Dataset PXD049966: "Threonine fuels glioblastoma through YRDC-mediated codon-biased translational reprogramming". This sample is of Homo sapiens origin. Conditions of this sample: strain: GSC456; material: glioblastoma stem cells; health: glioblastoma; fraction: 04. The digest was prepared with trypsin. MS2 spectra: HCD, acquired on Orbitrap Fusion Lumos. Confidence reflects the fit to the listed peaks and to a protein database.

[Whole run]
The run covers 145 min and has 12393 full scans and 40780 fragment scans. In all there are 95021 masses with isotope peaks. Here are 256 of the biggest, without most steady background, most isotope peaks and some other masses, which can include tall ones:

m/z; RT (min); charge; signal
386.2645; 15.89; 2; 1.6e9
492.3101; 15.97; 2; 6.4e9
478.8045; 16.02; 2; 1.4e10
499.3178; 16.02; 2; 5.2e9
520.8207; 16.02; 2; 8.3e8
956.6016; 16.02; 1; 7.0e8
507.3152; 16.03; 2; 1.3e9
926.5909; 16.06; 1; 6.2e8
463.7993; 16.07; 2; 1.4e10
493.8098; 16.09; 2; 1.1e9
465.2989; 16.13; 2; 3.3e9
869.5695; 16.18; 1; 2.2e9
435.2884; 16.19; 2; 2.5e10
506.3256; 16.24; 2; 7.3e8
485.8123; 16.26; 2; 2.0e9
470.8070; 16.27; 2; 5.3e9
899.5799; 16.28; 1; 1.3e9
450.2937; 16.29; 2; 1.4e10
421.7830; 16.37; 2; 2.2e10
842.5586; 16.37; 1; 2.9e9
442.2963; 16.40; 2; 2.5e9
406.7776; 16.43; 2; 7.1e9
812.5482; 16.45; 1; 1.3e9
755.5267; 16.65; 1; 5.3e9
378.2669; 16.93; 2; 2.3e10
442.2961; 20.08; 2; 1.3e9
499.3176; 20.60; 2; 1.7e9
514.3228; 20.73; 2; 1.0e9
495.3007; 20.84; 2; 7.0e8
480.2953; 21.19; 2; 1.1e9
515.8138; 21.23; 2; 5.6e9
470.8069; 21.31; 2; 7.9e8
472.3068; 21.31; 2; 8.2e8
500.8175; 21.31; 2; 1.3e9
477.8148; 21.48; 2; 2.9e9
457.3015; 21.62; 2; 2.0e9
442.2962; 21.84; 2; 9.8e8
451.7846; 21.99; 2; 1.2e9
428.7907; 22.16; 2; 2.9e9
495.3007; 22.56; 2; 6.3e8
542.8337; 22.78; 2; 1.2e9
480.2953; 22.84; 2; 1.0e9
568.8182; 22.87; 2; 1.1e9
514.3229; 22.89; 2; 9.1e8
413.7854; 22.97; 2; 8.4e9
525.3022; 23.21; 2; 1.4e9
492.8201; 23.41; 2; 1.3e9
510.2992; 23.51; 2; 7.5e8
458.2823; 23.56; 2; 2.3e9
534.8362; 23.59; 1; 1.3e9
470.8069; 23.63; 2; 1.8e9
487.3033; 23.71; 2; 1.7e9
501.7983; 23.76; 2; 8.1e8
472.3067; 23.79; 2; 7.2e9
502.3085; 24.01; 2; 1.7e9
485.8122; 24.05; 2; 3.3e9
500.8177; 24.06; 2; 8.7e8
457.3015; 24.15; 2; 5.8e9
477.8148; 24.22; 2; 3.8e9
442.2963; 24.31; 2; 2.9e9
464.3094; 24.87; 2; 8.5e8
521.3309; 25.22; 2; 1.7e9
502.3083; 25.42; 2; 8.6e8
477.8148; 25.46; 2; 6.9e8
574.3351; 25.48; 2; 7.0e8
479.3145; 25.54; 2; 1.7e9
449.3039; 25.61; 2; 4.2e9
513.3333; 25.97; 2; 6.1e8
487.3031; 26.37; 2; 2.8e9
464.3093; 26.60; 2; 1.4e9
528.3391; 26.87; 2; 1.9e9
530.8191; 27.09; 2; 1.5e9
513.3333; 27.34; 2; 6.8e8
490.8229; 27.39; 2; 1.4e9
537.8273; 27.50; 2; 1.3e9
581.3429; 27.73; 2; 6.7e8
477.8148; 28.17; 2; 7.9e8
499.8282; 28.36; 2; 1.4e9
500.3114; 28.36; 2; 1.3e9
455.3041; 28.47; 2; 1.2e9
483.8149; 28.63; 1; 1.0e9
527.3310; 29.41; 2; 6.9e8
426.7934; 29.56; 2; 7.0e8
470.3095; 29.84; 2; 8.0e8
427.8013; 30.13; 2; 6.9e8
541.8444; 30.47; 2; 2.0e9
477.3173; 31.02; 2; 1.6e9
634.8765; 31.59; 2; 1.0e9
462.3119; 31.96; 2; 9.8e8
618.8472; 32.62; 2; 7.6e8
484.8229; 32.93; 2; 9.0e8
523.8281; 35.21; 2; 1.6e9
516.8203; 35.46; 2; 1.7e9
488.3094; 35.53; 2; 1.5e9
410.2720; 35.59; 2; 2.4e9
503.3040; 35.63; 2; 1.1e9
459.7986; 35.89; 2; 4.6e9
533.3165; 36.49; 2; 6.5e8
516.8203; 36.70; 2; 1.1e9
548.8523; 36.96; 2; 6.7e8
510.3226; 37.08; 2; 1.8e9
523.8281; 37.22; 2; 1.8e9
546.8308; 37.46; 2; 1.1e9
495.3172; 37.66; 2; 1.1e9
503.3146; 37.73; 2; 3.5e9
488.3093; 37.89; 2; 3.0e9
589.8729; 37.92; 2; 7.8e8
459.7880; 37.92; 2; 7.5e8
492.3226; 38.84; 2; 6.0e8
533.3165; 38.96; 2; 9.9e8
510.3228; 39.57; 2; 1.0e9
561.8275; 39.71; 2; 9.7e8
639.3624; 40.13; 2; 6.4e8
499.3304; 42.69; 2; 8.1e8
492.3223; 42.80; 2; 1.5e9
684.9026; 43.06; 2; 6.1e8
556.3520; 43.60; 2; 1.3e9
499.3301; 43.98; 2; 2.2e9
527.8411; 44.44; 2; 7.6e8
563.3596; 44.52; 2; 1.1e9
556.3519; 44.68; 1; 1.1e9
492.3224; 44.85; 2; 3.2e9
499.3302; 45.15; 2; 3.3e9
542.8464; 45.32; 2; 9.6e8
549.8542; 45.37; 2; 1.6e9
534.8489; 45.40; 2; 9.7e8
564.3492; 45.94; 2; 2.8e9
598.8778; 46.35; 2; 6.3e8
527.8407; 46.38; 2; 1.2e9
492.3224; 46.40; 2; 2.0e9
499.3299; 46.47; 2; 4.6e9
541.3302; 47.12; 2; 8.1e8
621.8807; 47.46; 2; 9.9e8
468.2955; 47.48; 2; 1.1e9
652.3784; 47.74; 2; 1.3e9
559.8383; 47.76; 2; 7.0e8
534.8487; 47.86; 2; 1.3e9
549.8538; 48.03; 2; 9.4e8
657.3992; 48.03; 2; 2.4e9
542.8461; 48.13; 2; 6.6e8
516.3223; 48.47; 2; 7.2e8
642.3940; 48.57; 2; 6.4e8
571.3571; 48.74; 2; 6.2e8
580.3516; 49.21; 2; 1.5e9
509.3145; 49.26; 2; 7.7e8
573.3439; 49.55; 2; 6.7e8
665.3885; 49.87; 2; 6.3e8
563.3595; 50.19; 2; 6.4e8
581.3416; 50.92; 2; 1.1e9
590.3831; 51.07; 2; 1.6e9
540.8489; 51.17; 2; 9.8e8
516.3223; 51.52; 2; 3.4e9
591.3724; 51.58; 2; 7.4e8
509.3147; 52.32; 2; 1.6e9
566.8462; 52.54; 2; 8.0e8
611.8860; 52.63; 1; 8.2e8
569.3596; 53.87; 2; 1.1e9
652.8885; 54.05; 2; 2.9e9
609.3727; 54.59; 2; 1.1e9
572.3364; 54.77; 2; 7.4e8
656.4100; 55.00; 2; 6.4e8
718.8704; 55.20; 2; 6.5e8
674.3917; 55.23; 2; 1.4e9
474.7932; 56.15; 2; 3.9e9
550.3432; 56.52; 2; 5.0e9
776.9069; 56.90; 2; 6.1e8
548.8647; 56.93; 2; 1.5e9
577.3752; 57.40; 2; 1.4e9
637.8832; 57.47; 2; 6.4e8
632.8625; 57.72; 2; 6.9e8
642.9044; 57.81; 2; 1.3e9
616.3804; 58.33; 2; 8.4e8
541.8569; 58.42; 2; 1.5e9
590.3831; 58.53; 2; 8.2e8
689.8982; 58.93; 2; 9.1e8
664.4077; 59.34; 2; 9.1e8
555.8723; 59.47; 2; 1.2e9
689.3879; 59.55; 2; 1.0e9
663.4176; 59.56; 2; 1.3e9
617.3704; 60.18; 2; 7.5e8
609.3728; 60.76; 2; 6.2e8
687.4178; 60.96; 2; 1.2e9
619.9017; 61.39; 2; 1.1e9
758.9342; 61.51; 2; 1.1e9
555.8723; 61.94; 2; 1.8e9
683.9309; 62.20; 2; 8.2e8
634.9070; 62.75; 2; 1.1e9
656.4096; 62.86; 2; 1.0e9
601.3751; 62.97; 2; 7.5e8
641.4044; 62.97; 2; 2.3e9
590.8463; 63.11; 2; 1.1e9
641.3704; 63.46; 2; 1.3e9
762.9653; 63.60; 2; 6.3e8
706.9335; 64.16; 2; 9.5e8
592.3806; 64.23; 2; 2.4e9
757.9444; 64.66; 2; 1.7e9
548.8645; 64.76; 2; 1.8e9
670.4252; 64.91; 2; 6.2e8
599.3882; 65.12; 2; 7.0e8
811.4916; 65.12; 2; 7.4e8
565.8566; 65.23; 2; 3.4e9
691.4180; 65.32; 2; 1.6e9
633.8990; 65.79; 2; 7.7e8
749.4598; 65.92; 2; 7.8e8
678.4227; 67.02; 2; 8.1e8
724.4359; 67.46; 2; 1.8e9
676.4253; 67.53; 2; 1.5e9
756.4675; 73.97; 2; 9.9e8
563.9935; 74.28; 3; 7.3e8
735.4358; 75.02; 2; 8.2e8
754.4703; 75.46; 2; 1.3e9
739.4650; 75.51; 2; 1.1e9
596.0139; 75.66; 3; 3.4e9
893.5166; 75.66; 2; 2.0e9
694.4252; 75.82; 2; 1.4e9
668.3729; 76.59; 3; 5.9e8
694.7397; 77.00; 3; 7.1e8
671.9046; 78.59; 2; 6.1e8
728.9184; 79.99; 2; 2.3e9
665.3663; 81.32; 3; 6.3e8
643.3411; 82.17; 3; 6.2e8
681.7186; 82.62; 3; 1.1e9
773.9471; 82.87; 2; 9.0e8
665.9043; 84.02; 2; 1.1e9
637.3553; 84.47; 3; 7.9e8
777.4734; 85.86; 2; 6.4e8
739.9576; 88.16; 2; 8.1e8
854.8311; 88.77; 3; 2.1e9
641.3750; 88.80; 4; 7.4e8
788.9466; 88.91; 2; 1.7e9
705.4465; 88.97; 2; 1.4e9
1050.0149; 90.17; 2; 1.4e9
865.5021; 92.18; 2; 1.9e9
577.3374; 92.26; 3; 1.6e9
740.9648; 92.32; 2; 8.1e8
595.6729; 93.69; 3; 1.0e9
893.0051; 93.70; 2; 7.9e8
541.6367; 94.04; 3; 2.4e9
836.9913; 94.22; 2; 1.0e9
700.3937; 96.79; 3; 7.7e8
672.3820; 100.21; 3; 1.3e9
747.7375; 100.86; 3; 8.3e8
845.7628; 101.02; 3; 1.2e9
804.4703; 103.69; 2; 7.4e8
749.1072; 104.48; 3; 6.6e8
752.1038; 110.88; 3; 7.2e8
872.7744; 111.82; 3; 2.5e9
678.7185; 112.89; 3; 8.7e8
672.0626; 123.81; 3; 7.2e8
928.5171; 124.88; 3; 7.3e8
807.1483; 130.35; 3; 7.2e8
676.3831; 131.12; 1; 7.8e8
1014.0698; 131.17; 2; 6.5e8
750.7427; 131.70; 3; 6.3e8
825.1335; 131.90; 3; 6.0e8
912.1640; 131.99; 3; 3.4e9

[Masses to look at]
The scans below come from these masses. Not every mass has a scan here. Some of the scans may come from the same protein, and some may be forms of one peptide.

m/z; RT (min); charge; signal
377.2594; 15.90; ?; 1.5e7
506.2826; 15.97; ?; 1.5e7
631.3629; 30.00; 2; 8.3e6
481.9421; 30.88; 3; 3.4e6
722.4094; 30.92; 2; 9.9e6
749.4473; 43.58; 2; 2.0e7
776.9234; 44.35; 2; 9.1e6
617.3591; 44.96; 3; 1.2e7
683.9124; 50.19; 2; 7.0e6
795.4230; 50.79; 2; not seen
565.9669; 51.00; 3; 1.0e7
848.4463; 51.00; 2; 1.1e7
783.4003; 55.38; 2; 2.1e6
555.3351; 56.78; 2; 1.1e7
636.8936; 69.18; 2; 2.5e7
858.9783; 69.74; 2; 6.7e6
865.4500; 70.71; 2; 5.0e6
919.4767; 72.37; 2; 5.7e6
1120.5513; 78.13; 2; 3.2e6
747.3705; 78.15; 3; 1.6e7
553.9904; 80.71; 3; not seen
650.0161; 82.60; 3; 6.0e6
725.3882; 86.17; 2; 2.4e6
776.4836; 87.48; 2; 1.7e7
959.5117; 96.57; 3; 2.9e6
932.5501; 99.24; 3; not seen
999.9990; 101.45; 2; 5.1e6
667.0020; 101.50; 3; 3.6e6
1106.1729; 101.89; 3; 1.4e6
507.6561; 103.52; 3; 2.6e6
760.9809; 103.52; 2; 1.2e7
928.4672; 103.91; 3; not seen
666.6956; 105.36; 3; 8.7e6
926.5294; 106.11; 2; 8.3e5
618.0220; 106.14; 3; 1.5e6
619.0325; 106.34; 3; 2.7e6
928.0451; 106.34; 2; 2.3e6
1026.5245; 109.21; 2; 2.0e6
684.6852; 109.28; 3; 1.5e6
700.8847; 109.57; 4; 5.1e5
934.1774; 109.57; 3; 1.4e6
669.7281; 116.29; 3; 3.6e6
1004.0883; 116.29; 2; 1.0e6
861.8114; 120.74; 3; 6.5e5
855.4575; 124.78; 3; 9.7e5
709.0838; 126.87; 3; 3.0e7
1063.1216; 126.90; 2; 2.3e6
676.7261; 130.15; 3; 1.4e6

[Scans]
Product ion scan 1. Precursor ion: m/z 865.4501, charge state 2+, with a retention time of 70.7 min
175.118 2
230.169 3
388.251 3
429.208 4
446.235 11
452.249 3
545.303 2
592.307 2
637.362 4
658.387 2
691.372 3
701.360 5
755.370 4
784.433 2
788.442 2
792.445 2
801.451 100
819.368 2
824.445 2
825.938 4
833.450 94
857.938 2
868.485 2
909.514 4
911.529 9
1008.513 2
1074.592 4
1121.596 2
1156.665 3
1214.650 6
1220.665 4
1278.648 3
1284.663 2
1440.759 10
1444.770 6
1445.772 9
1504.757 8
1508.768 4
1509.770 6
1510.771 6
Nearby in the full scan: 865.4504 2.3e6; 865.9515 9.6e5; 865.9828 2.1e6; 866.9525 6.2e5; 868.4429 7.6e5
Best match: [TMTpro]-M[Oxidation]GM[Oxidation]YPGVLVPSSR
Estimated confidence: good
Protein: Arylsulfatase A (ARSA, P15289)
Annotated peaks:
mz,ion
833.450,precursor-CH4SO 2+
446.235,y4
911.529,y9
1214.650,y12-CH4SO
1220.665,b9-CH4SO
1074.592,y10
429.208,y4-NH3
755.370,b4-CH4SO
1278.648,y12
452.249,b1
1121.596,b8-CH4SO
592.307,b3-CH4SO
175.118,y1
545.303,y5
1284.663,b9
1008.513,b7-CH4SO
819.368,b4
658.387,y6

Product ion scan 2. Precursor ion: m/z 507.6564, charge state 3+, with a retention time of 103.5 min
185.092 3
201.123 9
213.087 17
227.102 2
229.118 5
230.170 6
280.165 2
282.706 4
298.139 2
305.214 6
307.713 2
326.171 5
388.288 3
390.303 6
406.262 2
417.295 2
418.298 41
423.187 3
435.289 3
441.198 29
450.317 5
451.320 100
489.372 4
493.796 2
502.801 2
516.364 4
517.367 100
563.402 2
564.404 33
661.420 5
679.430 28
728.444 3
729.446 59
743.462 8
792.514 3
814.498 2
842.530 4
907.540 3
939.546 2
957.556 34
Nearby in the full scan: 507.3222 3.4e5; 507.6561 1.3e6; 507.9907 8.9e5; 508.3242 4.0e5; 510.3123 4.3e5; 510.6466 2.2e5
Best match: [TMTpro]-IVPDLDLK[TMTpro]
Estimated confidence: firm
Protein: SEC23-interacting protein (SEC23IP, Q9Y6Y8)
Annotated peaks:
mz,ion
517.367,b2
451.320,y1
729.446,b4
418.298,b1
957.556,b6
564.404,y2
441.198,int(PDLD)
679.430,y3
213.087,int(PD)
201.123,int(DL-CO)
390.303,a1
305.214,whole tag
326.171,int(PDL)
229.118,int(DL)
661.420,y3-H2O
489.372,a2
282.706,y2 2+
842.530,b5
907.540,y5
185.092,int(PD-CO)
792.514,y4
939.546,b6-H2O
502.801,y6 2+
493.796,y6-H2O 2+

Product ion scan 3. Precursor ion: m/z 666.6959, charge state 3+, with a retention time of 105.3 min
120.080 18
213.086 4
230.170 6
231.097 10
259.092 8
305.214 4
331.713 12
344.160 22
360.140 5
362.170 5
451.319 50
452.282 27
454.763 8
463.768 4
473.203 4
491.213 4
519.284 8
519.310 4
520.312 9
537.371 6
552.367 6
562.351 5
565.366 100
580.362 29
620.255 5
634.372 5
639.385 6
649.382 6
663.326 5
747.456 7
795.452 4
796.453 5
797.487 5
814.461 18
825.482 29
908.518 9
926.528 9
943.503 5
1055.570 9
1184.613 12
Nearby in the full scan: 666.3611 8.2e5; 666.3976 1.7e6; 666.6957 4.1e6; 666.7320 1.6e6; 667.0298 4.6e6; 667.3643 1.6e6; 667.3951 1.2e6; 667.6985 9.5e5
Best match: [TMTpro]-FIPYTEEFSEK[TMTpro]
Estimated confidence: firm
Protein: SEC23-interacting protein (SEC23IP, Q9Y6Y8)
Annotated peaks:
mz,ion
565.366,b2
451.319,y1
580.362,y2
825.482,b4
452.282,b1
344.160,int(PYT-H2O)
814.461,y4
120.080,imm F
1184.613,b7
231.097,int(TE)
908.518,b5-H2O
926.528,b5
1055.570,b6
259.092,int(EE)
649.382,y3-H2O
537.371,a2
360.140,int(TEE)
797.487,a4
620.255,int(PYTEE)
562.351,y2-H2O
943.503,y5
362.170,int(PYT)
796.453,y4-H2O
305.214,whole tag
213.086,int(TE-H2O)
491.213,int(PYTE)

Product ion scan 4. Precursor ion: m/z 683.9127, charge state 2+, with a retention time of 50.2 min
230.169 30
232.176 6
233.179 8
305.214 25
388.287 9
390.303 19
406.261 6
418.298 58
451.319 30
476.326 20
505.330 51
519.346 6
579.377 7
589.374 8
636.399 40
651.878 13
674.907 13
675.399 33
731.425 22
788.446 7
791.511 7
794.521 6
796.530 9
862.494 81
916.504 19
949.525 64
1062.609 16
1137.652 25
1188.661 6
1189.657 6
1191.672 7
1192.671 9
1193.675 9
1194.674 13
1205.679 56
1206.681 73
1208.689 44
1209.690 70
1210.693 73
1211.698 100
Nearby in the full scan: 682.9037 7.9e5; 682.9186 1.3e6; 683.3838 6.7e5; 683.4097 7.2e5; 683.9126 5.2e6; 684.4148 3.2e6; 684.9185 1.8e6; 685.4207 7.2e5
Best match: [TMTpro]-LSPEGQK[TMTpro]
Estimated confidence: firm
Protein: Tripartite motif-containing protein 5 (TRIM5, Q9C035)
Annotated peaks:
mz,ion
862.494,y5
949.525,y6
418.298,b1
505.330,b2
636.399,y3
675.399,precursor-NH3 2+
451.319,y1
305.214,whole tag
731.425,b4
916.504,b6
390.303,a1
674.907,precursor-H2O 2+
788.446,b5
579.377,y2

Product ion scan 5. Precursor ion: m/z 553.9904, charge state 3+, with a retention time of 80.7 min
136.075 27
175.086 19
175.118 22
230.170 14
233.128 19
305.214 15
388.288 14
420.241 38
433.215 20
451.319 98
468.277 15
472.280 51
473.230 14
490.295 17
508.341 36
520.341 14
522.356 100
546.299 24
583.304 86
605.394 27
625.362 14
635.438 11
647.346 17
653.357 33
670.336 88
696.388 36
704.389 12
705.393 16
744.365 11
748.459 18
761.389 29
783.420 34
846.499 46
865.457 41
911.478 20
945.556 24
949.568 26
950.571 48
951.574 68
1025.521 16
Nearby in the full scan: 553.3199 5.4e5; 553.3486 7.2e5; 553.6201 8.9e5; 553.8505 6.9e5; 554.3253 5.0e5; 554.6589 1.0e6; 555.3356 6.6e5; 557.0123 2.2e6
Best match: [TMTpro]-YSDLQNLAK[TMTpro]
Estimated confidence: firm
Protein: Nucleolar and spindle-associated protein 1 (NUSAP1, Q9BXS6)
Annotated peaks:
mz,ion
522.356,y2
451.319,y1
670.336,b3
783.420,b4
136.075,imm Y
911.478,b5
1025.521,b6
468.277,b1
305.214,whole tag
635.438,y3

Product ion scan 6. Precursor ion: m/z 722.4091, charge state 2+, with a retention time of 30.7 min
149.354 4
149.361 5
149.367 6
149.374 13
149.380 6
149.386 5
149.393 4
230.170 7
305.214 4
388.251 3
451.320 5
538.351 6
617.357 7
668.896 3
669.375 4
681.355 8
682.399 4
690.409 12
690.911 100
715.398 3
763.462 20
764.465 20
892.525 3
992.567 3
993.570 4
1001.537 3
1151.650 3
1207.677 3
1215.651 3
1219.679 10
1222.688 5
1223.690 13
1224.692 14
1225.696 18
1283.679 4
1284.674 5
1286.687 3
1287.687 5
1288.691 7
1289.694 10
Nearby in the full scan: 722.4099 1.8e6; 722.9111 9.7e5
Best match: [TMTpro]-M[Oxidation]TQPQSK[TMTpro]
Estimated confidence: good
Protein: NF-kappa-B inhibitor-interacting Ras-like protein 2 (NKIRAS2, Q9NYR9)
Annotated peaks:
mz,ion
763.462,y4
690.409,precursor-CH4SO 2+
681.355,b3
617.357,b3-CH4SO
538.351,y2
451.320,y1
305.214,whole tag
992.567,y6

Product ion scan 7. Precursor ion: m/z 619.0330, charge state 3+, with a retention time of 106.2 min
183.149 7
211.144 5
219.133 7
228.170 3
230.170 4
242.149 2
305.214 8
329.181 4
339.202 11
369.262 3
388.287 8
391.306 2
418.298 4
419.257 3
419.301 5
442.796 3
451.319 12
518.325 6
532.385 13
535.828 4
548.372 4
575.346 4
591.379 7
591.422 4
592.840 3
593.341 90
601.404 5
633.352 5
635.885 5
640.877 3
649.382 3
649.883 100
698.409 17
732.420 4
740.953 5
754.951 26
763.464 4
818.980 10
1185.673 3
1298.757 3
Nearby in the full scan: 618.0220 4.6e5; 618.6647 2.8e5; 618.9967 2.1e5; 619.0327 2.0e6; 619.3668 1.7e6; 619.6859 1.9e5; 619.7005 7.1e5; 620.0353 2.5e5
Best match: [TMTpro]-K[TMTpro]FGEDLPIQLS
Estimated confidence: firm
Protein: Exonuclease 3'-5' domain-containing protein 2 (EXD2, Q9NVH0)
Annotated peaks:
mz,ion
649.883,b6 2+
593.341,b5 2+
754.951,b8 2+
698.409,b7 2+
339.202,int(PIQ)
818.980,b9 2+
305.214,whole tag
183.149,int(LP-CO)
219.133,y2
211.144,int(LP)
535.828,b4 2+
329.181,y3-H2O
1298.757,b6
442.796,b2 2+
640.877,b6-H2O 2+
369.262,b1 2+
1185.673,b5
242.149,int(IQ)

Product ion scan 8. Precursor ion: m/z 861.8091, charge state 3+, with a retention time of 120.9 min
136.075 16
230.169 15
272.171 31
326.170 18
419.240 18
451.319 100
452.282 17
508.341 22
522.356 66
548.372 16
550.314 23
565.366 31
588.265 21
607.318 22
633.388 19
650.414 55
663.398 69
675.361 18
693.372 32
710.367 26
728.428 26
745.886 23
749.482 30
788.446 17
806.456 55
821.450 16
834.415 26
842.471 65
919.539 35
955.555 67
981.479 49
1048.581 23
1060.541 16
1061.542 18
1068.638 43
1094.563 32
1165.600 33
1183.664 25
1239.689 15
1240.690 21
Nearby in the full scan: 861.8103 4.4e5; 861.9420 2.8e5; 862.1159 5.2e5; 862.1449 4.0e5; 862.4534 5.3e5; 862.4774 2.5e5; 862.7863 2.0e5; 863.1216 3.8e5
Best match: [TMTpro]-SPTDEIANLVPSVQYVDK[TMTpro]
Estimated confidence: tentative
Not ruled out: [TMTpro]-IERIQNPDLWNSYQAK[TMTpro], speculative
Another sequence also explains some of the peaks.
Protein: Adenylate cyclase type 9 (ADCY9, O60503), if the peptide is right
Annotated peaks under the best match:
mz,ion
451.319,y1
834.415,b5
1240.690,y8 isotope
136.075,imm Y
1239.689,y8
Looks chimeric with: [TMTpro]-EATSILEENQALC[Carbamidomethyl]TITSFPR (3+), giving y2 272.171, y3 419.240, y5 607.318, b4 693.372, b5 806.456, y7 821.450, b6 919.539, y8 981.479, b7 1048.581, y9 1094.563, y10 1165.600

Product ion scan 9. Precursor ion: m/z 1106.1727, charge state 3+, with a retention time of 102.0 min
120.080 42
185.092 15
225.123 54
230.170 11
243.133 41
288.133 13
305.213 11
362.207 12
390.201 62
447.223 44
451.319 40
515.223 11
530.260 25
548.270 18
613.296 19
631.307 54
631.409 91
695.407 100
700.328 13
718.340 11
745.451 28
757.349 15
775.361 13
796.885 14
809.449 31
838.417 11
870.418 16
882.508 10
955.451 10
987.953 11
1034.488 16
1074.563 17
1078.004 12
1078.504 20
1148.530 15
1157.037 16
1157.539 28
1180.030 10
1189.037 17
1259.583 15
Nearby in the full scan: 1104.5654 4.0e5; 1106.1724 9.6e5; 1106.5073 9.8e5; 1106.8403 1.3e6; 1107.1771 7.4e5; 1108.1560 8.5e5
Best match: [Acetyl]-SLFGTTSGFGTSGTSM[Oxidation]FGSATTDNHNPM[Oxidation]K[TMTpro]
Estimated confidence: good
Protein: mRNA export factor RAE1 (RAE1, P78406)
Annotated peaks:
mz,ion
695.407,y3
631.409,y3-CH4SO
390.201,b3
225.123,b2-H2O
631.307,b6-H2O
447.223,b4
120.080,imm F
243.133,b2
451.319,y1
809.449,y4
1157.539,y20-CH4SO 2+ isotope
745.451,y4-CH4SO
530.260,b5-H2O
548.270,b5
1189.037,y20 2+
870.418,y13 2+
1157.037,y20-CH4SO 2+
796.885,y12 2+
775.361,b8-H2O
362.207,a3
305.213,whole tag
718.340,b7-H2O
838.417,y13-CH4SO 2+
882.508,y5-CH4SO
1180.030,y20-H2O 2+

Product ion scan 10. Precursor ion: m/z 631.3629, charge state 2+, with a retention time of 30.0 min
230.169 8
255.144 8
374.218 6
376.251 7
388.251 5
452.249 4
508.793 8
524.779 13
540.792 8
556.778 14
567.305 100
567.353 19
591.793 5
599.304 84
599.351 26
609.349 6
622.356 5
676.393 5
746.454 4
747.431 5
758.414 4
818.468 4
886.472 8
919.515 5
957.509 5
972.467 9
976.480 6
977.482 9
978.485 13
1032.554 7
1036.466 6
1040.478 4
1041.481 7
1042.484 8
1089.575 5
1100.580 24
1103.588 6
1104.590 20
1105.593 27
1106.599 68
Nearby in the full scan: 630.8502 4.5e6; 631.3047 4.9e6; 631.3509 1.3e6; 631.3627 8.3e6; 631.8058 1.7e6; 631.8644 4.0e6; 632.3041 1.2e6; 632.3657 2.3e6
Best match: [TMTpro]-AQTAAATAPR
Estimated confidence: good
Protein: Succinate dehydrogenase [ubiquinone] iron-sulfur subunit, mitochondrial (SDHB, P21912)
Annotated peaks:
mz,ion
255.144,y2-NH3
886.472,y9
376.251,b1
676.393,b4
919.515,b7
747.431,b5
622.356,precursor-H2O 2+
758.414,y8
818.468,b6

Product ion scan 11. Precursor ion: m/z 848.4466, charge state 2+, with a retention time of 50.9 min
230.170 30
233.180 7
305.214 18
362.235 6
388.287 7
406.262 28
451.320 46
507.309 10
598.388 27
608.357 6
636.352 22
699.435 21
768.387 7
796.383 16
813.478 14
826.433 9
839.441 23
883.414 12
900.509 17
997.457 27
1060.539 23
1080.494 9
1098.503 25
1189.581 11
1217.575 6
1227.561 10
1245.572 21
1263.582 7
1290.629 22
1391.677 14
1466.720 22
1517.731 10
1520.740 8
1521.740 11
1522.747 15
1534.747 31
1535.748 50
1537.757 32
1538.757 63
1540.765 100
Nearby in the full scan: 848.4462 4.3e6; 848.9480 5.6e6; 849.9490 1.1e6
Best match: [TMTpro]-TTEC[Carbamidomethyl]SNTFK[TMTpro]
Estimated confidence: firm
Protein: WD40 repeat-containing protein SMU1 (SMU1, Q2TAY7)
Annotated peaks:
mz,ion
451.320,y1
406.262,b1
997.457,b6
598.388,y2
1098.503,b7
1060.539,y6
839.441,precursor-H2O 2+
636.352,b3
1290.629,y8
699.435,y3
1245.572,b8
305.214,whole tag
900.509,y5
796.383,b4
813.478,y4
883.414,b5
1189.581,y7
1227.561,b8-H2O
507.309,b2
1080.494,b7-H2O
768.387,a4
1217.575,a8
608.357,a3

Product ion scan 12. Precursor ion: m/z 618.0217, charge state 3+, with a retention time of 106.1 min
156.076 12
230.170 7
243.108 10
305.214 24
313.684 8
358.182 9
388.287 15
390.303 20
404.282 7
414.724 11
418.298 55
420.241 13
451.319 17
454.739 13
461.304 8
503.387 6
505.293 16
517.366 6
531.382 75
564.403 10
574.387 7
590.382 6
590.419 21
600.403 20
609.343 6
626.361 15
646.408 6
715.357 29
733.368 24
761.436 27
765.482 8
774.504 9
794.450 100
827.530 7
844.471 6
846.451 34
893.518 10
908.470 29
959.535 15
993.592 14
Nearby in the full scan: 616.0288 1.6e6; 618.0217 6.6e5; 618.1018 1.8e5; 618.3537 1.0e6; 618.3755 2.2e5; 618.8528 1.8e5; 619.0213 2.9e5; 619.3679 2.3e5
Best match: [TMTpro]-DPESLLVPAPLSGPR
Estimated confidence: good
Protein: Nonsense-mediated mRNA decay factor SMG8 (SMG8, Q8ND04)
Annotated peaks:
mz,ion
794.450,y8
846.451,b5
715.357,b4-H2O
733.368,b4
305.214,whole tag
959.535,b6
626.361,y6
420.241,b1
893.518,y9
313.684,y6 2+

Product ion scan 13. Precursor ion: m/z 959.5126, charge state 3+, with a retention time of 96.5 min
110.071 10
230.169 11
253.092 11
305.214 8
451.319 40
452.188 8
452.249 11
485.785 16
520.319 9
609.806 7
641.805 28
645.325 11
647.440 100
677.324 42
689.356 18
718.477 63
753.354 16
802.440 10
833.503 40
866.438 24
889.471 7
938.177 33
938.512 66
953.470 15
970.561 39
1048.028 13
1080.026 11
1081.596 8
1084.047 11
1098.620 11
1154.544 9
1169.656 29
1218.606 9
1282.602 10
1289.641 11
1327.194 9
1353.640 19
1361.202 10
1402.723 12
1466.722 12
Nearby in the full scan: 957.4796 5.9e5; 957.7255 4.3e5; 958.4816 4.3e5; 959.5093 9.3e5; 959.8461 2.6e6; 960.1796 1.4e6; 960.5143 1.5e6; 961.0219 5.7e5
Best match: [TMTpro]-M[Oxidation]WDLSSNQAIQIAQHDAPVK[TMTpro]
Estimated confidence: firm
Protein: mRNA export factor RAE1 (RAE1, P78406)
Annotated peaks:
mz,ion
647.440,y3
938.512,precursor-CH4SO 3+ isotope
718.477,y4
451.319,y1
833.503,y5
970.561,y6
938.177,precursor-CH4SO 3+
1169.656,y8
866.438,b4
1353.640,b9
689.356,b3-CH4SO
753.354,b3
485.785,y6 2+
953.470,b5
1466.722,b10
1402.723,b10-CH4SO
1080.026,b16 2+
452.249,b1
253.092,int(HD)
1289.641,b9-CH4SO
1098.620,y7
802.440,b4-CH4SO
110.071,imm H
1282.602,b8
1218.606,b8-CH4SO
1154.544,b7
1081.596,y7-NH3
305.214,whole tag
452.188,int(AQHD)
889.471,b5-CH4SO

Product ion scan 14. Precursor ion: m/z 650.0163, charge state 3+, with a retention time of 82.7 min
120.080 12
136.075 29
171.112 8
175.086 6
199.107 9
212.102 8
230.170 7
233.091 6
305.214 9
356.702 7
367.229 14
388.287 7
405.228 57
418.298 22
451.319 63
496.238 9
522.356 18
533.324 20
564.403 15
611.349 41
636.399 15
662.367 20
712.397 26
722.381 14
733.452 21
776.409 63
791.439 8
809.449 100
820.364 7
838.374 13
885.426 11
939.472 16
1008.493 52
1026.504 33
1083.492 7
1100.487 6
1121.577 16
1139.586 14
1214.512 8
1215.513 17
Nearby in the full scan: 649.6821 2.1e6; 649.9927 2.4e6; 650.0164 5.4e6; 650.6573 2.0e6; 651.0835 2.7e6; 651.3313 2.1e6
Best match: [TMTpro]-IDENYSLPTC[Carbamidomethyl]K[TMTpro]
Estimated confidence: firm
Protein: SEC23-interacting protein (SEC23IP, Q9Y6Y8)
Annotated peaks:
mz,ion
809.449,y4
776.409,b4
451.319,y1
405.228,y4 2+
1008.493,b6-H2O
611.349,y2
1026.504,b6
136.075,imm Y
712.397,y3
418.298,b1
533.324,b2
662.367,b3
1121.577,b7-H2O
939.472,b5
1139.586,b7
305.214,whole tag
199.107,int(PT)
171.112,int(PT-CO)
791.439,y4-H2O
356.702,y3 2+

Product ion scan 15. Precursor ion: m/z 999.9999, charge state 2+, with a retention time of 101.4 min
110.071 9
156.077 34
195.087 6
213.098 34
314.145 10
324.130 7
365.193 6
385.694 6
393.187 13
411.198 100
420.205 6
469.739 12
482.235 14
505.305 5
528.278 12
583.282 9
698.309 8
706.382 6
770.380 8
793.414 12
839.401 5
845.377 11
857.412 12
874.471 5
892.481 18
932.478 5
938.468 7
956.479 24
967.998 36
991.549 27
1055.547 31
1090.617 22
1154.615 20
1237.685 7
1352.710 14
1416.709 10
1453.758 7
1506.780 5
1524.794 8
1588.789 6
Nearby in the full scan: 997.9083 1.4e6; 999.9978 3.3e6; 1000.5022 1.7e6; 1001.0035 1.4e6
Best match: [TMTpro]-GM[Oxidation]NFSVVVFDTAPTGH
Estimated confidence: firm
Protein: ATPase GET3 (GET3, O43681)
Annotated peaks:
mz,ion
411.198,y4
967.998,precursor-CH4SO 2+
156.077,y1
213.098,y2
1055.547,b7
991.549,b7-CH4SO
956.479,b6
1090.617,b8-CH4SO
1154.615,b8
892.481,b6-CH4SO
482.235,y5
1352.710,b10-CH4SO
393.187,y4-H2O
857.412,b5
793.414,b5-CH4SO
845.377,y8
314.145,y3
1416.709,b10
110.071,imm H
583.282,y6
1524.794,b12-CH4SO
698.309,y7
770.380,b4
1453.758,b11-CH4SO
1237.685,b9-CH4SO
938.468,b6-H2O
706.382,b4-CH4SO
195.087,y2-H2O
1588.789,b12
839.401,b5-H2O

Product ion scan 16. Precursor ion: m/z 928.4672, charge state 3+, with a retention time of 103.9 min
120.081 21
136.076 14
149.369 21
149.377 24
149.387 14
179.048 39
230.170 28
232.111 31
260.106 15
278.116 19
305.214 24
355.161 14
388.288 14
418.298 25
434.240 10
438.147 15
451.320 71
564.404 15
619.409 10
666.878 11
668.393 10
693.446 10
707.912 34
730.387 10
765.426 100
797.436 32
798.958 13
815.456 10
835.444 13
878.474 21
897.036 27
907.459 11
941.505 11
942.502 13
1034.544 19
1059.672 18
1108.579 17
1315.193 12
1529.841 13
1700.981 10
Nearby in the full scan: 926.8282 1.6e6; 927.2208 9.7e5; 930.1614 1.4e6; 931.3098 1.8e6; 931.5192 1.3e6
Best match: [TMTpro]-SVSEQFK[TMTpro]DPEQTTFIC[Carbamidomethyl]VC[Carbamidomethyl]
Estimated confidence: good
Protein: ATPase GET3 (GET3, O43681)
Annotated peaks:
mz,ion
765.426,b8 2+
179.048,y1
707.912,b7 2+
305.214,whole tag
878.474,b10 2+
120.081,imm F
1034.544,b13-H2O 2+
278.116,y2
1108.579,b14-NH3 2+
260.106,y2-H2O
438.147,y3
355.161,int(PEQ)
835.444,b5
942.502,b11 2+
1529.841,b8

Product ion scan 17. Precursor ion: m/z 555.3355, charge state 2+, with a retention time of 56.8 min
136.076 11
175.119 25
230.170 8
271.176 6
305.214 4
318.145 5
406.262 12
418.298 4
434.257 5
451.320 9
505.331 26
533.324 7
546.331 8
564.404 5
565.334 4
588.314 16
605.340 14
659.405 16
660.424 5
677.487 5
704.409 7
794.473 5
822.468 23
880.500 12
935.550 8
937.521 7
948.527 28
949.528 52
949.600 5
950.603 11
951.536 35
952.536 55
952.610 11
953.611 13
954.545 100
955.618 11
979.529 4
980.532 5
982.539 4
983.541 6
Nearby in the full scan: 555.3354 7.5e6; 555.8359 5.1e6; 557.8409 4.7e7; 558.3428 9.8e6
Best match: [TMTpro]-TVPGYLR
Estimated confidence: firm
Protein: Multivesicular body subunit 12A (MVB12A, Q96EY5)
Annotated peaks:
mz,ion
505.331,b2
175.119,y1
822.468,b5
659.405,b4
588.314,y5-NH3
605.340,y5
406.262,b1
136.076,imm Y
546.331,precursor-H2O 2+
935.550,b6
704.409,y6
271.176,y2-NH3
794.473,a5
318.145,int(PGY)
305.214,whole tag

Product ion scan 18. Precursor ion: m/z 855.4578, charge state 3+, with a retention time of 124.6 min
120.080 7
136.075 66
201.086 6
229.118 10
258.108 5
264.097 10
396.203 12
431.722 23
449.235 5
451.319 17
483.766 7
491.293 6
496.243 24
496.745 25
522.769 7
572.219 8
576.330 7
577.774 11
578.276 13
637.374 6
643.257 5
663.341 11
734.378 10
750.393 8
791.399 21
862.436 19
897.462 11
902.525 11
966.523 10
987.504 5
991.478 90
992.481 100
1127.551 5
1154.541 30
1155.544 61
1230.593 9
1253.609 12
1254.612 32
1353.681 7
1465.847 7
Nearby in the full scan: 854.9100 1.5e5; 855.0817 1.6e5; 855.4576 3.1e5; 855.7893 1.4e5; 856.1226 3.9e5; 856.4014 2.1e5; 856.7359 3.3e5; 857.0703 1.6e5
Best match: [TMTpro]-SASAEFFADIALAPM[Oxidation]EAAK[TMTpro]
Estimated confidence: fair
Protein: Solute carrier family 25 member 3 (SLC25A3, Q00325), if the peptide is right
Annotated peaks:
mz,ion
451.319,y1
902.525,y6-CH4SO
897.462,b6
966.523,y6
1230.593,b9
750.393,b5
120.080,imm F
483.766,y6 2+

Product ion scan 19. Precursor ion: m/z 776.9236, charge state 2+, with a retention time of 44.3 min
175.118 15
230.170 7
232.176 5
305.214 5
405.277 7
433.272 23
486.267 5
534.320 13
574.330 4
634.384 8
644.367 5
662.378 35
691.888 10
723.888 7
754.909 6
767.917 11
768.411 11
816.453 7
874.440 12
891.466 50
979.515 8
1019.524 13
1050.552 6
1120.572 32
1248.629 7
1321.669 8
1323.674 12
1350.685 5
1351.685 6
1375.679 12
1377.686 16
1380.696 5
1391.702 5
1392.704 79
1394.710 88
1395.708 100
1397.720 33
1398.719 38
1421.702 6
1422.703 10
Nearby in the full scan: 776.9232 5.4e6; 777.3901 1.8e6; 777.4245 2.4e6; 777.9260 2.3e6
Best match: [TMTpro]-QTQPGYANTLR
Estimated confidence: firm
Protein: Solute carrier family 25 member 3 (SLC25A3, Q00325)
Annotated peaks:
mz,ion
891.466,y8
662.378,b3
1120.572,y10
433.272,b1
175.118,y1
1019.524,y9
534.320,b2
874.440,y8-NH3
768.411,precursor-NH3 2+
767.917,precursor-H2O 2+
979.515,b6
634.384,a3
405.277,a1
816.453,b5
1050.552,b7
305.214,whole tag
486.267,y4-NH3
644.367,b3-H2O
574.330,y5

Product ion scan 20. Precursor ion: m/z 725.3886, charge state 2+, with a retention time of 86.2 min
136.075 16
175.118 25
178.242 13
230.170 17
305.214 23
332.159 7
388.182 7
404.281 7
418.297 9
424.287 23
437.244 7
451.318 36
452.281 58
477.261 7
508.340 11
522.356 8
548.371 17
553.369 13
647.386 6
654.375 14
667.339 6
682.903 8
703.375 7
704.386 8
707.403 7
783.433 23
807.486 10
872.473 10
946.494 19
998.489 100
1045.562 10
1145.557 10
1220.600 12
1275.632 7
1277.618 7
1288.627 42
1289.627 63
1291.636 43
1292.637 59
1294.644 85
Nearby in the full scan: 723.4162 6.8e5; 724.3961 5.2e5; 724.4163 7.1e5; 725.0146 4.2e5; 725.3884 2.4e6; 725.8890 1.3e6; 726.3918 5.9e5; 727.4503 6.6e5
Best match: [TMTpro]-FPYAYVTER
Estimated confidence: firm
Protein: Nonsense-mediated mRNA decay factor SMG8 (SMG8, Q8ND04)
Annotated peaks:
mz,ion
998.489,y8
452.281,b1
175.118,y1
305.214,whole tag
783.433,b4
424.287,a1
946.494,b5
136.075,imm Y
1045.562,b6
332.159,int(PYA)
388.182,y3-NH3
667.339,y5

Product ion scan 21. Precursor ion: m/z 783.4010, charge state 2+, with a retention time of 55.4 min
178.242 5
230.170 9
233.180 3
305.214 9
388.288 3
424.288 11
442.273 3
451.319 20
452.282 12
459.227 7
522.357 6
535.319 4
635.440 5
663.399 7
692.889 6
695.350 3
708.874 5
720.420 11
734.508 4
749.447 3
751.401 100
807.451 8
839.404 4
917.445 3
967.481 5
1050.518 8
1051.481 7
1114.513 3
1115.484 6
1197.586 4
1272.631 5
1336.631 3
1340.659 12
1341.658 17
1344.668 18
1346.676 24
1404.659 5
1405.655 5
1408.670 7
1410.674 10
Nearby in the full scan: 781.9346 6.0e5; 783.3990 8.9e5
Best match: [TMTpro]-FM[Oxidation]C[Carbamidomethyl]SGPDK[TMTpro]
Estimated confidence: firm
Protein: Nonsense-mediated mRNA decay factor SMG8 (SMG8, Q8ND04)
Annotated peaks:
mz,ion
751.401,precursor-CH4SO 2+
451.319,y1
452.282,b1
424.288,a1
720.420,y4
305.214,whole tag
1050.518,y7-CH4SO
807.451,y5
1051.481,b7-CH4SO
663.399,y3
1115.484,b7
967.481,y6
839.404,b5-CH4SO
535.319,b2-CH4SO
1114.513,y7
695.350,b3-CH4SO

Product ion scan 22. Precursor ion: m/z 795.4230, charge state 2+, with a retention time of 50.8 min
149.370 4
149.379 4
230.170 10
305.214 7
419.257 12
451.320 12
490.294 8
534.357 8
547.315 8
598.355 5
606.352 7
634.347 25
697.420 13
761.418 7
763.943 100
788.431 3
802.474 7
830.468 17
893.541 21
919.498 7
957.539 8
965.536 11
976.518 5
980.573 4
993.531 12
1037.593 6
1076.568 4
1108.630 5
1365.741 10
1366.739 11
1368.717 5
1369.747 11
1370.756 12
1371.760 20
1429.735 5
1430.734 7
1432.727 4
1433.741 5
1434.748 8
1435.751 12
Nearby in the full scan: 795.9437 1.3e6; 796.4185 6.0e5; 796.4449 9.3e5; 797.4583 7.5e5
Best match: no reliable match

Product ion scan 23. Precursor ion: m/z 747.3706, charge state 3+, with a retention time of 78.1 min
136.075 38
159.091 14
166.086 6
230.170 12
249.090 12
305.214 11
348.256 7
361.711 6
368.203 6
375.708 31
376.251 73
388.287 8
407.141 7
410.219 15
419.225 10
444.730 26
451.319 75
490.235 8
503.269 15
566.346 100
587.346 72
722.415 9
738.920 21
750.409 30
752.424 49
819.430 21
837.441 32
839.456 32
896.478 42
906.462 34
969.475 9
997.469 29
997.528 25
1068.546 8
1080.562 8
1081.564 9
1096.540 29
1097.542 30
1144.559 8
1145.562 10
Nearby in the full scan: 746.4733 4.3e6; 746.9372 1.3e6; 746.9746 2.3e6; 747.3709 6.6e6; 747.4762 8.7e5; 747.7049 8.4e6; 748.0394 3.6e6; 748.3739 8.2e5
Best match: [TMTpro]-APNYSC[Carbamidomethyl]VM[Oxidation]TGSWDK[TMTpro]
Estimated confidence: firm
Protein: mRNA export factor RAE1 (RAE1, P78406)
Annotated peaks:
mz,ion
566.346,y2
451.319,y1
376.251,b1
587.346,b3
752.424,y3
896.478,y5
136.075,imm Y
837.441,b5
839.456,y4
1097.542,b7 isotope
750.409,b4
997.469,b6
1096.540,b7
997.528,y6
819.430,b5-H2O
159.091,imm W
249.090,int(M[Oxidation]T)
305.214,whole tag
1145.562,y7 isotope
969.475,a6
722.415,a4
1081.564,y7-CH4SO isotope
1080.562,y7-CH4SO
1144.559,y7
1068.546,a7
407.141,int(C[Carbamidomethyl]VM[Oxidation])
348.256,a1
368.203,y3-NH3 2+

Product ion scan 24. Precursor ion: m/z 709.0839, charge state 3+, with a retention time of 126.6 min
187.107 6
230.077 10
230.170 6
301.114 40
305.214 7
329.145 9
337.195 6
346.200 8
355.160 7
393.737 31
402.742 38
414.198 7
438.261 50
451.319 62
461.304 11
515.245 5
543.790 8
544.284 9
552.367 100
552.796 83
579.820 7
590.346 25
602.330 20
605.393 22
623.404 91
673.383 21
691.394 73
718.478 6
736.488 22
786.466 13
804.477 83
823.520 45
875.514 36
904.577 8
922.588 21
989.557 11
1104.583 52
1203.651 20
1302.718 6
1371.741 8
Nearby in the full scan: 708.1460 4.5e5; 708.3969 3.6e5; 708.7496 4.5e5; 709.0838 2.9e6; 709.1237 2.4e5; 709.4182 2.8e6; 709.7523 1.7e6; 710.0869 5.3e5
Best match: [TMTpro]-GVETIANDVVSLATK[TMTpro]
Estimated confidence: firm
Protein: Dihydrolipoyllysine-residue acetyltransferase component of pyruvate dehydrogenase complex, mitochondrial (DLAT, P10515)
Annotated peaks:
mz,ion
552.367,y2
623.404,y3
804.477,b5
691.394,b4
451.319,y1
1104.583,b8
823.520,y5
301.114,int(AND)
875.514,b6
590.346,b3
605.393,y3-H2O
736.488,y4
673.383,b4-H2O
922.588,y6
1203.651,b9
786.466,b5-H2O
989.557,b7
461.304,b2
230.077,int(ND)
329.145,int(NDV)
1371.741,b11-H2O
904.577,y6-H2O
414.198,int(IAND)
305.214,whole tag
1302.718,b10
718.478,y4-H2O
187.107,int(VS)

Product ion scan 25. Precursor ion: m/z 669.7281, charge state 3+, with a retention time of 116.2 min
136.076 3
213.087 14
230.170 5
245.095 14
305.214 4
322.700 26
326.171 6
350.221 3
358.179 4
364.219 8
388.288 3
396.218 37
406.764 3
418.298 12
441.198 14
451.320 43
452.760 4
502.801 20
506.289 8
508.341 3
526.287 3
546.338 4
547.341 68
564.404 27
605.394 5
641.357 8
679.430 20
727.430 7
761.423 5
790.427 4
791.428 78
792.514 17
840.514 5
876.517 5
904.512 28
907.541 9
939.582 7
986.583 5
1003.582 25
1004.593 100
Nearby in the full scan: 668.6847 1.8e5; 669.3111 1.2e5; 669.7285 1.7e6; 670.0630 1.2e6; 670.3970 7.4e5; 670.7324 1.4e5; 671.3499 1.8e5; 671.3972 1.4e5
Compared with scan 2, the neutral mass is about 486.22 Da heavier. Shared peaks include scan 2's b1, y1, y2, y3, y4, y5 and y6 2+. Moved by the same mass: scan 2's b2 to 1003.582 (b6 here).
Best match: [TMTpro]-LEPM[Oxidation]IVPDLDLK[TMTpro]
Estimated confidence: firm
Protein: SEC23-interacting protein (SEC23IP, Q9Y6Y8)
Annotated peaks:
mz,ion
1004.593,y6
791.428,b4
547.341,b2
451.320,y1
904.512,b5
564.404,y2
1003.582,b6
502.801,y6 2+
679.430,y3
792.514,y4
213.087,int(PD)
441.198,int(PDLD)
245.095,int(PM[Oxidation])
418.298,b1
907.541,y5
939.582,b6-CH4SO
727.430,b4-CH4SO
326.171,int(PDL)
840.514,b5-CH4SO
876.517,a5
986.583,y6-H2O
358.179,int(PM[Oxidation]I)
305.214,whole tag

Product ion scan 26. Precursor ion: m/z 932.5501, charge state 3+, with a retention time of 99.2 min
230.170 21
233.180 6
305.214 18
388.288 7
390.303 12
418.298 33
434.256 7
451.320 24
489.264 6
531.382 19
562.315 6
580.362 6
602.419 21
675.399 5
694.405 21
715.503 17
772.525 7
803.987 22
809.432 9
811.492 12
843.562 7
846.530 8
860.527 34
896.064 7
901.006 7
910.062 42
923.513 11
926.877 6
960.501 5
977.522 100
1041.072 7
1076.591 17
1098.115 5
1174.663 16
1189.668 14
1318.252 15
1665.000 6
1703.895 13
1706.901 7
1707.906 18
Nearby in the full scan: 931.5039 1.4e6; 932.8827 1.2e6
Best match: [TMTpro]-ILAIGASEDK[TMTpro]LVPADNEK[TMTpro]
Estimated confidence: firm
Protein: Dihydrolipoyllysine-residue acetyltransferase component of pyruvate dehydrogenase complex, mitochondrial (DLAT, P10515)
Annotated peaks:
mz,ion
977.522,y6
910.062,b12 2+
860.527,b11 2+
418.298,b1
451.320,y1
803.987,b10 2+
694.405,y3
602.419,b3
531.382,b2
305.214,whole tag
715.503,b4
1076.591,y7
1174.663,b9
1189.668,y8
811.492,y9 2+
390.303,a1
809.432,y4
772.525,b5
1041.072,y14 2+
843.562,b6
580.362,y2
926.877,precursor-NH3 3+
489.264,y6 2+
960.501,y6-NH3

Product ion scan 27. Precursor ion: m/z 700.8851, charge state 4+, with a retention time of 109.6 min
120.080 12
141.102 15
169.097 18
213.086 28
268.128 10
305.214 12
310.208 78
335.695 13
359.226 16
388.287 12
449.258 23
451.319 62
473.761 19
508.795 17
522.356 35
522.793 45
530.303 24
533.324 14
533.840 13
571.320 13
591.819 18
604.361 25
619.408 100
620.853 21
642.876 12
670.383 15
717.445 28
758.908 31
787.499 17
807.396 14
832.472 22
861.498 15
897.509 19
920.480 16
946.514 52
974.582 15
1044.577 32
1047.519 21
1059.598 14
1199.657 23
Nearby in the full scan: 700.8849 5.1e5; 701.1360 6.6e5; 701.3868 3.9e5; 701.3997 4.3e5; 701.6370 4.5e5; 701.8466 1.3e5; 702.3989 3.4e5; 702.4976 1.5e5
Best match: [TMTpro]-LDHINFPVFEPSTPDPAPAK[TMTpro]
Estimated confidence: firm
Protein: Nonsense-mediated mRNA decay factor SMG8 (SMG8, Q8ND04)
Annotated peaks:
mz,ion
619.408,y3
310.208,y3 2+
451.319,y1
522.793,b6 2+
522.356,y2
1044.577,b6
758.908,b10 2+
213.086,int(PD)
449.258,b5 2+
620.853,b8 2+
1047.519,b16-NH3 2+
897.509,b5
169.097,int(PA)
787.499,y5
670.383,b3
141.102,int(PA-CO)
533.324,b2
571.320,b7 2+
335.695,b3 2+
305.214,whole tag
120.080,imm F

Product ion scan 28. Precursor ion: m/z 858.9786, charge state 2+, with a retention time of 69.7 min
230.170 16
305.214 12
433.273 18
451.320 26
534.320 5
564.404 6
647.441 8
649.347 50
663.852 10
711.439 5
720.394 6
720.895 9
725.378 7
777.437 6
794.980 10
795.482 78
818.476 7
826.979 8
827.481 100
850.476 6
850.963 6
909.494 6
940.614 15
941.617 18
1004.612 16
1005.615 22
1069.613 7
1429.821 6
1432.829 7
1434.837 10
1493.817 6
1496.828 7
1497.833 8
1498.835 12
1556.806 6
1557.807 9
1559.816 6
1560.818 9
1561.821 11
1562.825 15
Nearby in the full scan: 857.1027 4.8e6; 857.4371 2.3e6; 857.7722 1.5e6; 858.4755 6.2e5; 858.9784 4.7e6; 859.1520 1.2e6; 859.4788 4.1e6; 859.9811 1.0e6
Best match: [TMTpro]-QTDPM[Oxidation]IM[Oxidation]LK[TMTpro]
Estimated confidence: fair
Protein: WD40 repeat-containing protein SMU1 (SMU1, Q2TAY7), if the peptide is right
Annotated peaks:
mz,ion
649.347,b3
451.320,y1
433.273,b1
1004.612,y6-CH4SO
305.214,whole tag
647.441,y3-CH4SO
826.979,precursor-CH4SO 2+
564.404,y2
534.320,b2
711.439,y3

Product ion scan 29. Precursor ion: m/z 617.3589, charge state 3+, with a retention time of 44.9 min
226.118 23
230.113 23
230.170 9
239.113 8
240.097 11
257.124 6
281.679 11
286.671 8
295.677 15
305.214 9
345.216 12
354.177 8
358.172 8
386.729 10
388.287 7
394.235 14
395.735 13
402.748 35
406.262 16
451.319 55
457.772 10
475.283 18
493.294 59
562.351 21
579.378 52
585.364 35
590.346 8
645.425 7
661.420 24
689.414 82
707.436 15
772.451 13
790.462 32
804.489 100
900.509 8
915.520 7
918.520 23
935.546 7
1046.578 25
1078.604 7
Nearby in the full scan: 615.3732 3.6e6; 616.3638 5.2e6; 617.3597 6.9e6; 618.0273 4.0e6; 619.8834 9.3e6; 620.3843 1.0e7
Best match: [TMTpro]-TSPVTQQPQQK[TMTpro]
Estimated confidence: firm
Protein: Exonuclease 3'-5' domain-containing protein 2 (EXD2, Q9NVH0)
Annotated peaks:
mz,ion
804.489,y4
689.414,b4
493.294,b2
451.319,y1
579.378,y2
402.748,y4 2+
790.462,b5
1046.578,b7
661.420,a4
918.520,b6
226.118,int(QP)
230.113,int(TQ)
562.351,a3
475.283,b2-H2O
406.262,b1
707.436,y3
394.235,y4-NH3 2+
772.451,b5-H2O
281.679,y2-NH3 2+
305.214,whole tag
900.509,b6-H2O
358.172,int(TQQ)
354.177,int(QQP)
590.346,b3
915.520,y5-NH3
257.124,int(QQ)

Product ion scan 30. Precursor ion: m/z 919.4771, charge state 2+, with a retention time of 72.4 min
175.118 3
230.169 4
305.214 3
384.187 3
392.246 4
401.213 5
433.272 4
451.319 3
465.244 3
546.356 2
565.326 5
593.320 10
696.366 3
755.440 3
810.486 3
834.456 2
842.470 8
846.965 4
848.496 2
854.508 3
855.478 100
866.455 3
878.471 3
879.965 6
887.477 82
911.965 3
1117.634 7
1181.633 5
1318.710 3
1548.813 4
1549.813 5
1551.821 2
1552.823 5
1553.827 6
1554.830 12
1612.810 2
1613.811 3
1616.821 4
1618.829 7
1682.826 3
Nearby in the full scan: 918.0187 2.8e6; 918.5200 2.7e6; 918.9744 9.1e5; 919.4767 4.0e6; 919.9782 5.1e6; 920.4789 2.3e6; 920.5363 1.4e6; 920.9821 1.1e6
Best match: [TMTpro]-SSNPM[Oxidation]M[Oxidation]VLQLPER
Estimated confidence: good
Protein: mRNA export factor RAE1 (RAE1, P78406)
Annotated peaks:
mz,ion
887.477,precursor-CH4SO 2+
593.320,b3
565.326,a3
401.213,y3
1181.633,y10-CH4SO
392.246,b1
384.187,y3-NH3
305.214,whole tag
175.118,y1
755.440,y6
854.508,y7

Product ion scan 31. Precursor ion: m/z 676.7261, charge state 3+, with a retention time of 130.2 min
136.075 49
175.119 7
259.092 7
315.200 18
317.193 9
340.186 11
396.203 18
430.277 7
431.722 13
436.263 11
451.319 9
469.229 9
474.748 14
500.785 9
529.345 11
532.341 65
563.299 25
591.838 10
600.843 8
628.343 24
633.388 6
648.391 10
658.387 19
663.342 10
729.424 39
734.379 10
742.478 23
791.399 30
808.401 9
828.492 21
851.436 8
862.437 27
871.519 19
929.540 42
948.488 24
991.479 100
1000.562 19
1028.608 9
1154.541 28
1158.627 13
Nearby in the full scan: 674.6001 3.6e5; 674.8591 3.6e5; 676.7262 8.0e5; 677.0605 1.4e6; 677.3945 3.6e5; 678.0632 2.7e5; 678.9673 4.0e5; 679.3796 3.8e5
Best match: [TMTpro]-GGLPLEEVTVAEVLAAR
Estimated confidence: firm
Protein: Arylsulfatase A (ARSA, P15289)
Annotated peaks:
mz,ion
532.341,b3
929.540,y9
729.424,y7
742.478,b5
828.492,y8
658.387,y6
1000.562,b7
871.519,b6
529.345,y5
340.186,int(PLE)
317.193,y3
469.229,int(PLEE)
1028.608,y10
430.277,y4
175.119,y1

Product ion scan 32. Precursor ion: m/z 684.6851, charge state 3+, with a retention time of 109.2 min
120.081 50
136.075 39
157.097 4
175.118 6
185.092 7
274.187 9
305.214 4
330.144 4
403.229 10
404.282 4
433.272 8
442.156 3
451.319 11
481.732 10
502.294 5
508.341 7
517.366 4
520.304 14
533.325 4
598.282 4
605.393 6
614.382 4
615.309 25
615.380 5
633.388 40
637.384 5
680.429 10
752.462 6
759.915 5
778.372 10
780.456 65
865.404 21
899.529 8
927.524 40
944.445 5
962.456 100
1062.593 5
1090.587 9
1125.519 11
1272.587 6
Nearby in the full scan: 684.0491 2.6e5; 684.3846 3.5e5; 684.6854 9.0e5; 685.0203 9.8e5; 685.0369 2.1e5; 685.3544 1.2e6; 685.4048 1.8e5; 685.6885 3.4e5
Best match: [TMTpro]-QSLFFYPSYPDEVR
Estimated confidence: firm
Protein: Arylsulfatase A (ARSA, P15289)
Annotated peaks:
mz,ion
962.456,y8
780.456,b4
120.081,imm F
633.388,b3
927.524,b5
136.075,imm Y
615.309,y5
865.404,y7
520.304,b2
1125.519,y9
481.732,y8 2+
778.372,y6
403.229,y3
274.187,y2
1090.587,b6
433.272,b1
899.529,a5
185.092,int(PS)
175.118,y1
605.393,a3
752.462,a4
1272.587,y10
944.445,y8-H2O
502.294,b2-H2O
615.380,b3-H2O
1062.593,a6
598.282,y5-NH3
157.097,int(PS-CO)
305.214,whole tag

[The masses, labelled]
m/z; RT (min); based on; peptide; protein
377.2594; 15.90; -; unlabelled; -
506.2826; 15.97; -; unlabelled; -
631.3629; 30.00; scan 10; [TMTpro]-AQTAAATAPR; SDHB
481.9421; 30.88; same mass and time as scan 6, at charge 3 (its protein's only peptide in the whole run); [TMTpro]-M[Oxidation]TQPQSK[TMTpro]; NKIRAS2 (rests on one peptide)
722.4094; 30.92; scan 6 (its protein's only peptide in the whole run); [TMTpro]-M[Oxidation]TQPQSK[TMTpro]; NKIRAS2 (rests on one peptide)
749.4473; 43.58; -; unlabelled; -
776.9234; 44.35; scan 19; [TMTpro]-QTQPGYANTLR; SLC25A3
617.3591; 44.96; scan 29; [TMTpro]-TSPVTQQPQQK[TMTpro]; EXD2
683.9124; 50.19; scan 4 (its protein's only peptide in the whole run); [TMTpro]-LSPEGQK[TMTpro]; TRIM5 (rests on one peptide)
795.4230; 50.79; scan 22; unlabelled; -
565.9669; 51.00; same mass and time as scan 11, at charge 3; [TMTpro]-TTEC[Carbamidomethyl]SNTFK[TMTpro]; SMU1
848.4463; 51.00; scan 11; [TMTpro]-TTEC[Carbamidomethyl]SNTFK[TMTpro]; SMU1
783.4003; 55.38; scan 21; [TMTpro]-FM[Oxidation]C[Carbamidomethyl]SGPDK[TMTpro]; SMG8
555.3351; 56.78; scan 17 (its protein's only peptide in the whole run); [TMTpro]-TVPGYLR; MVB12A (rests on one peptide)
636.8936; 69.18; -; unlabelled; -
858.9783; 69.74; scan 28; [TMTpro]-QTDPM[Oxidation]IM[Oxidation]LK[TMTpro] (uncertain); SMU1, if the peptide is right
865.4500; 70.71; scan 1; [TMTpro]-M[Oxidation]GM[Oxidation]YPGVLVPSSR; ARSA
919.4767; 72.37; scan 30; [TMTpro]-SSNPM[Oxidation]M[Oxidation]VLQLPER; RAE1
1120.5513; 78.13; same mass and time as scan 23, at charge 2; [TMTpro]-APNYSC[Carbamidomethyl]VM[Oxidation]TGSWDK[TMTpro]; RAE1
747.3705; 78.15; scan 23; [TMTpro]-APNYSC[Carbamidomethyl]VM[Oxidation]TGSWDK[TMTpro]; RAE1
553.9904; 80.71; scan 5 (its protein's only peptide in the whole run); [TMTpro]-YSDLQNLAK[TMTpro]; NUSAP1 (rests on one peptide)
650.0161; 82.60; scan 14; [TMTpro]-IDENYSLPTC[Carbamidomethyl]K[TMTpro]; SEC23IP
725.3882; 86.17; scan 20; [TMTpro]-FPYAYVTER; SMG8
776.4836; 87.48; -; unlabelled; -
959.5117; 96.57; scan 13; [TMTpro]-M[Oxidation]WDLSSNQAIQIAQHDAPVK[TMTpro]; RAE1
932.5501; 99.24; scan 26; [TMTpro]-ILAIGASEDK[TMTpro]LVPADNEK[TMTpro]; DLAT
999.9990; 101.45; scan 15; [TMTpro]-GM[Oxidation]NFSVVVFDTAPTGH; GET3
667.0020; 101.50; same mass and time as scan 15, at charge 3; [TMTpro]-GM[Oxidation]NFSVVVFDTAPTGH; GET3
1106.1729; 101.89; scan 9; [Acetyl]-SLFGTTSGFGTSGTSM[Oxidation]FGSATTDNHNPM[Oxidation]K[TMTpro]; RAE1
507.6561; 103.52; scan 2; [TMTpro]-IVPDLDLK[TMTpro]; SEC23IP
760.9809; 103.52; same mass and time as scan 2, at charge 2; [TMTpro]-IVPDLDLK[TMTpro]; SEC23IP
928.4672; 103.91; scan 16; [TMTpro]-SVSEQFK[TMTpro]DPEQTTFIC[Carbamidomethyl]VC[Carbamidomethyl]; GET3
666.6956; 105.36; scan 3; [TMTpro]-FIPYTEEFSEK[TMTpro]; SEC23IP
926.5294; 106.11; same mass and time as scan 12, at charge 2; [TMTpro]-DPESLLVPAPLSGPR; SMG8
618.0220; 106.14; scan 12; [TMTpro]-DPESLLVPAPLSGPR; SMG8
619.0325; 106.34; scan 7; [TMTpro]-K[TMTpro]FGEDLPIQLS; EXD2
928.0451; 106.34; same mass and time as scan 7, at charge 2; [TMTpro]-K[TMTpro]FGEDLPIQLS; EXD2
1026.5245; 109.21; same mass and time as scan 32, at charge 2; [TMTpro]-QSLFFYPSYPDEVR; ARSA
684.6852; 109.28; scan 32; [TMTpro]-QSLFFYPSYPDEVR; ARSA
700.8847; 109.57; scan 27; [TMTpro]-LDHINFPVFEPSTPDPAPAK[TMTpro]; SMG8
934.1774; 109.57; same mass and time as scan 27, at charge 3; [TMTpro]-LDHINFPVFEPSTPDPAPAK[TMTpro]; SMG8
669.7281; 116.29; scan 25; [TMTpro]-LEPM[Oxidation]IVPDLDLK[TMTpro]; SEC23IP
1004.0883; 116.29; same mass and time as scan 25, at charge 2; [TMTpro]-LEPM[Oxidation]IVPDLDLK[TMTpro]; SEC23IP
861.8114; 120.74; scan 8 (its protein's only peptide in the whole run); [TMTpro]-SPTDEIANLVPSVQYVDK[TMTpro] (uncertain); ADCY9, if the peptide is right (rests on one peptide)
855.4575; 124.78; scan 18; [TMTpro]-SASAEFFADIALAPM[Oxidation]EAAK[TMTpro] (uncertain); SLC25A3, if the peptide is right
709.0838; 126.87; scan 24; [TMTpro]-GVETIANDVVSLATK[TMTpro]; DLAT
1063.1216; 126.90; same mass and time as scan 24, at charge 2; [TMTpro]-GVETIANDVVSLATK[TMTpro]; DLAT
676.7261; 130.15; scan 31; [TMTpro]-GGLPLEEVTVAEVLAAR; ARSA

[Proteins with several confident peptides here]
- Scans 1, 31 and 32: 3 peptides of Arylsulfatase A (ARSA, P15289). These scans cover residues 85-114 and 371-384 of its 507 residues.
- Scans 2, 3, 14 and 25: 4 peptides of SEC23-interacting protein (SEC23IP, Q9Y6Y8). These scans cover residues 355-365, 805-815 and 831-842 of its 1000 residues.
- Scans 7 and 29: 2 peptides of Exonuclease 3'-5' domain-containing protein 2 (EXD2, Q9NVH0). These scans cover residues 36-46 and 611-621 of its 621 residues.
- Scans 9, 13, 23 and 30: 4 peptides of mRNA export factor RAE1 (RAE1, P78406). These scans cover residues 2-30, 112-131, 138-151 and 160-172 of its 368 residues.
- Scans 12, 20, 21 and 27: 4 peptides of Nonsense-mediated mRNA decay factor SMG8 (SMG8, Q8ND04). These scans cover residues 363-377, 645-664, 859-866 and 956-964 of its 991 residues.
- Scans 15 and 16: 2 peptides of ATPase GET3 (GET3, O43681). These scans cover residues 157-172 and 231-248 of its 348 residues.
- Scans 24 and 26: 2 peptides of Dihydrolipoyllysine-residue acetyltransferase component of pyruvate dehydrogenase complex, mitochondrial (DLAT, P10515). These scans cover residues 533-547 and 587-604 of its 647 residues.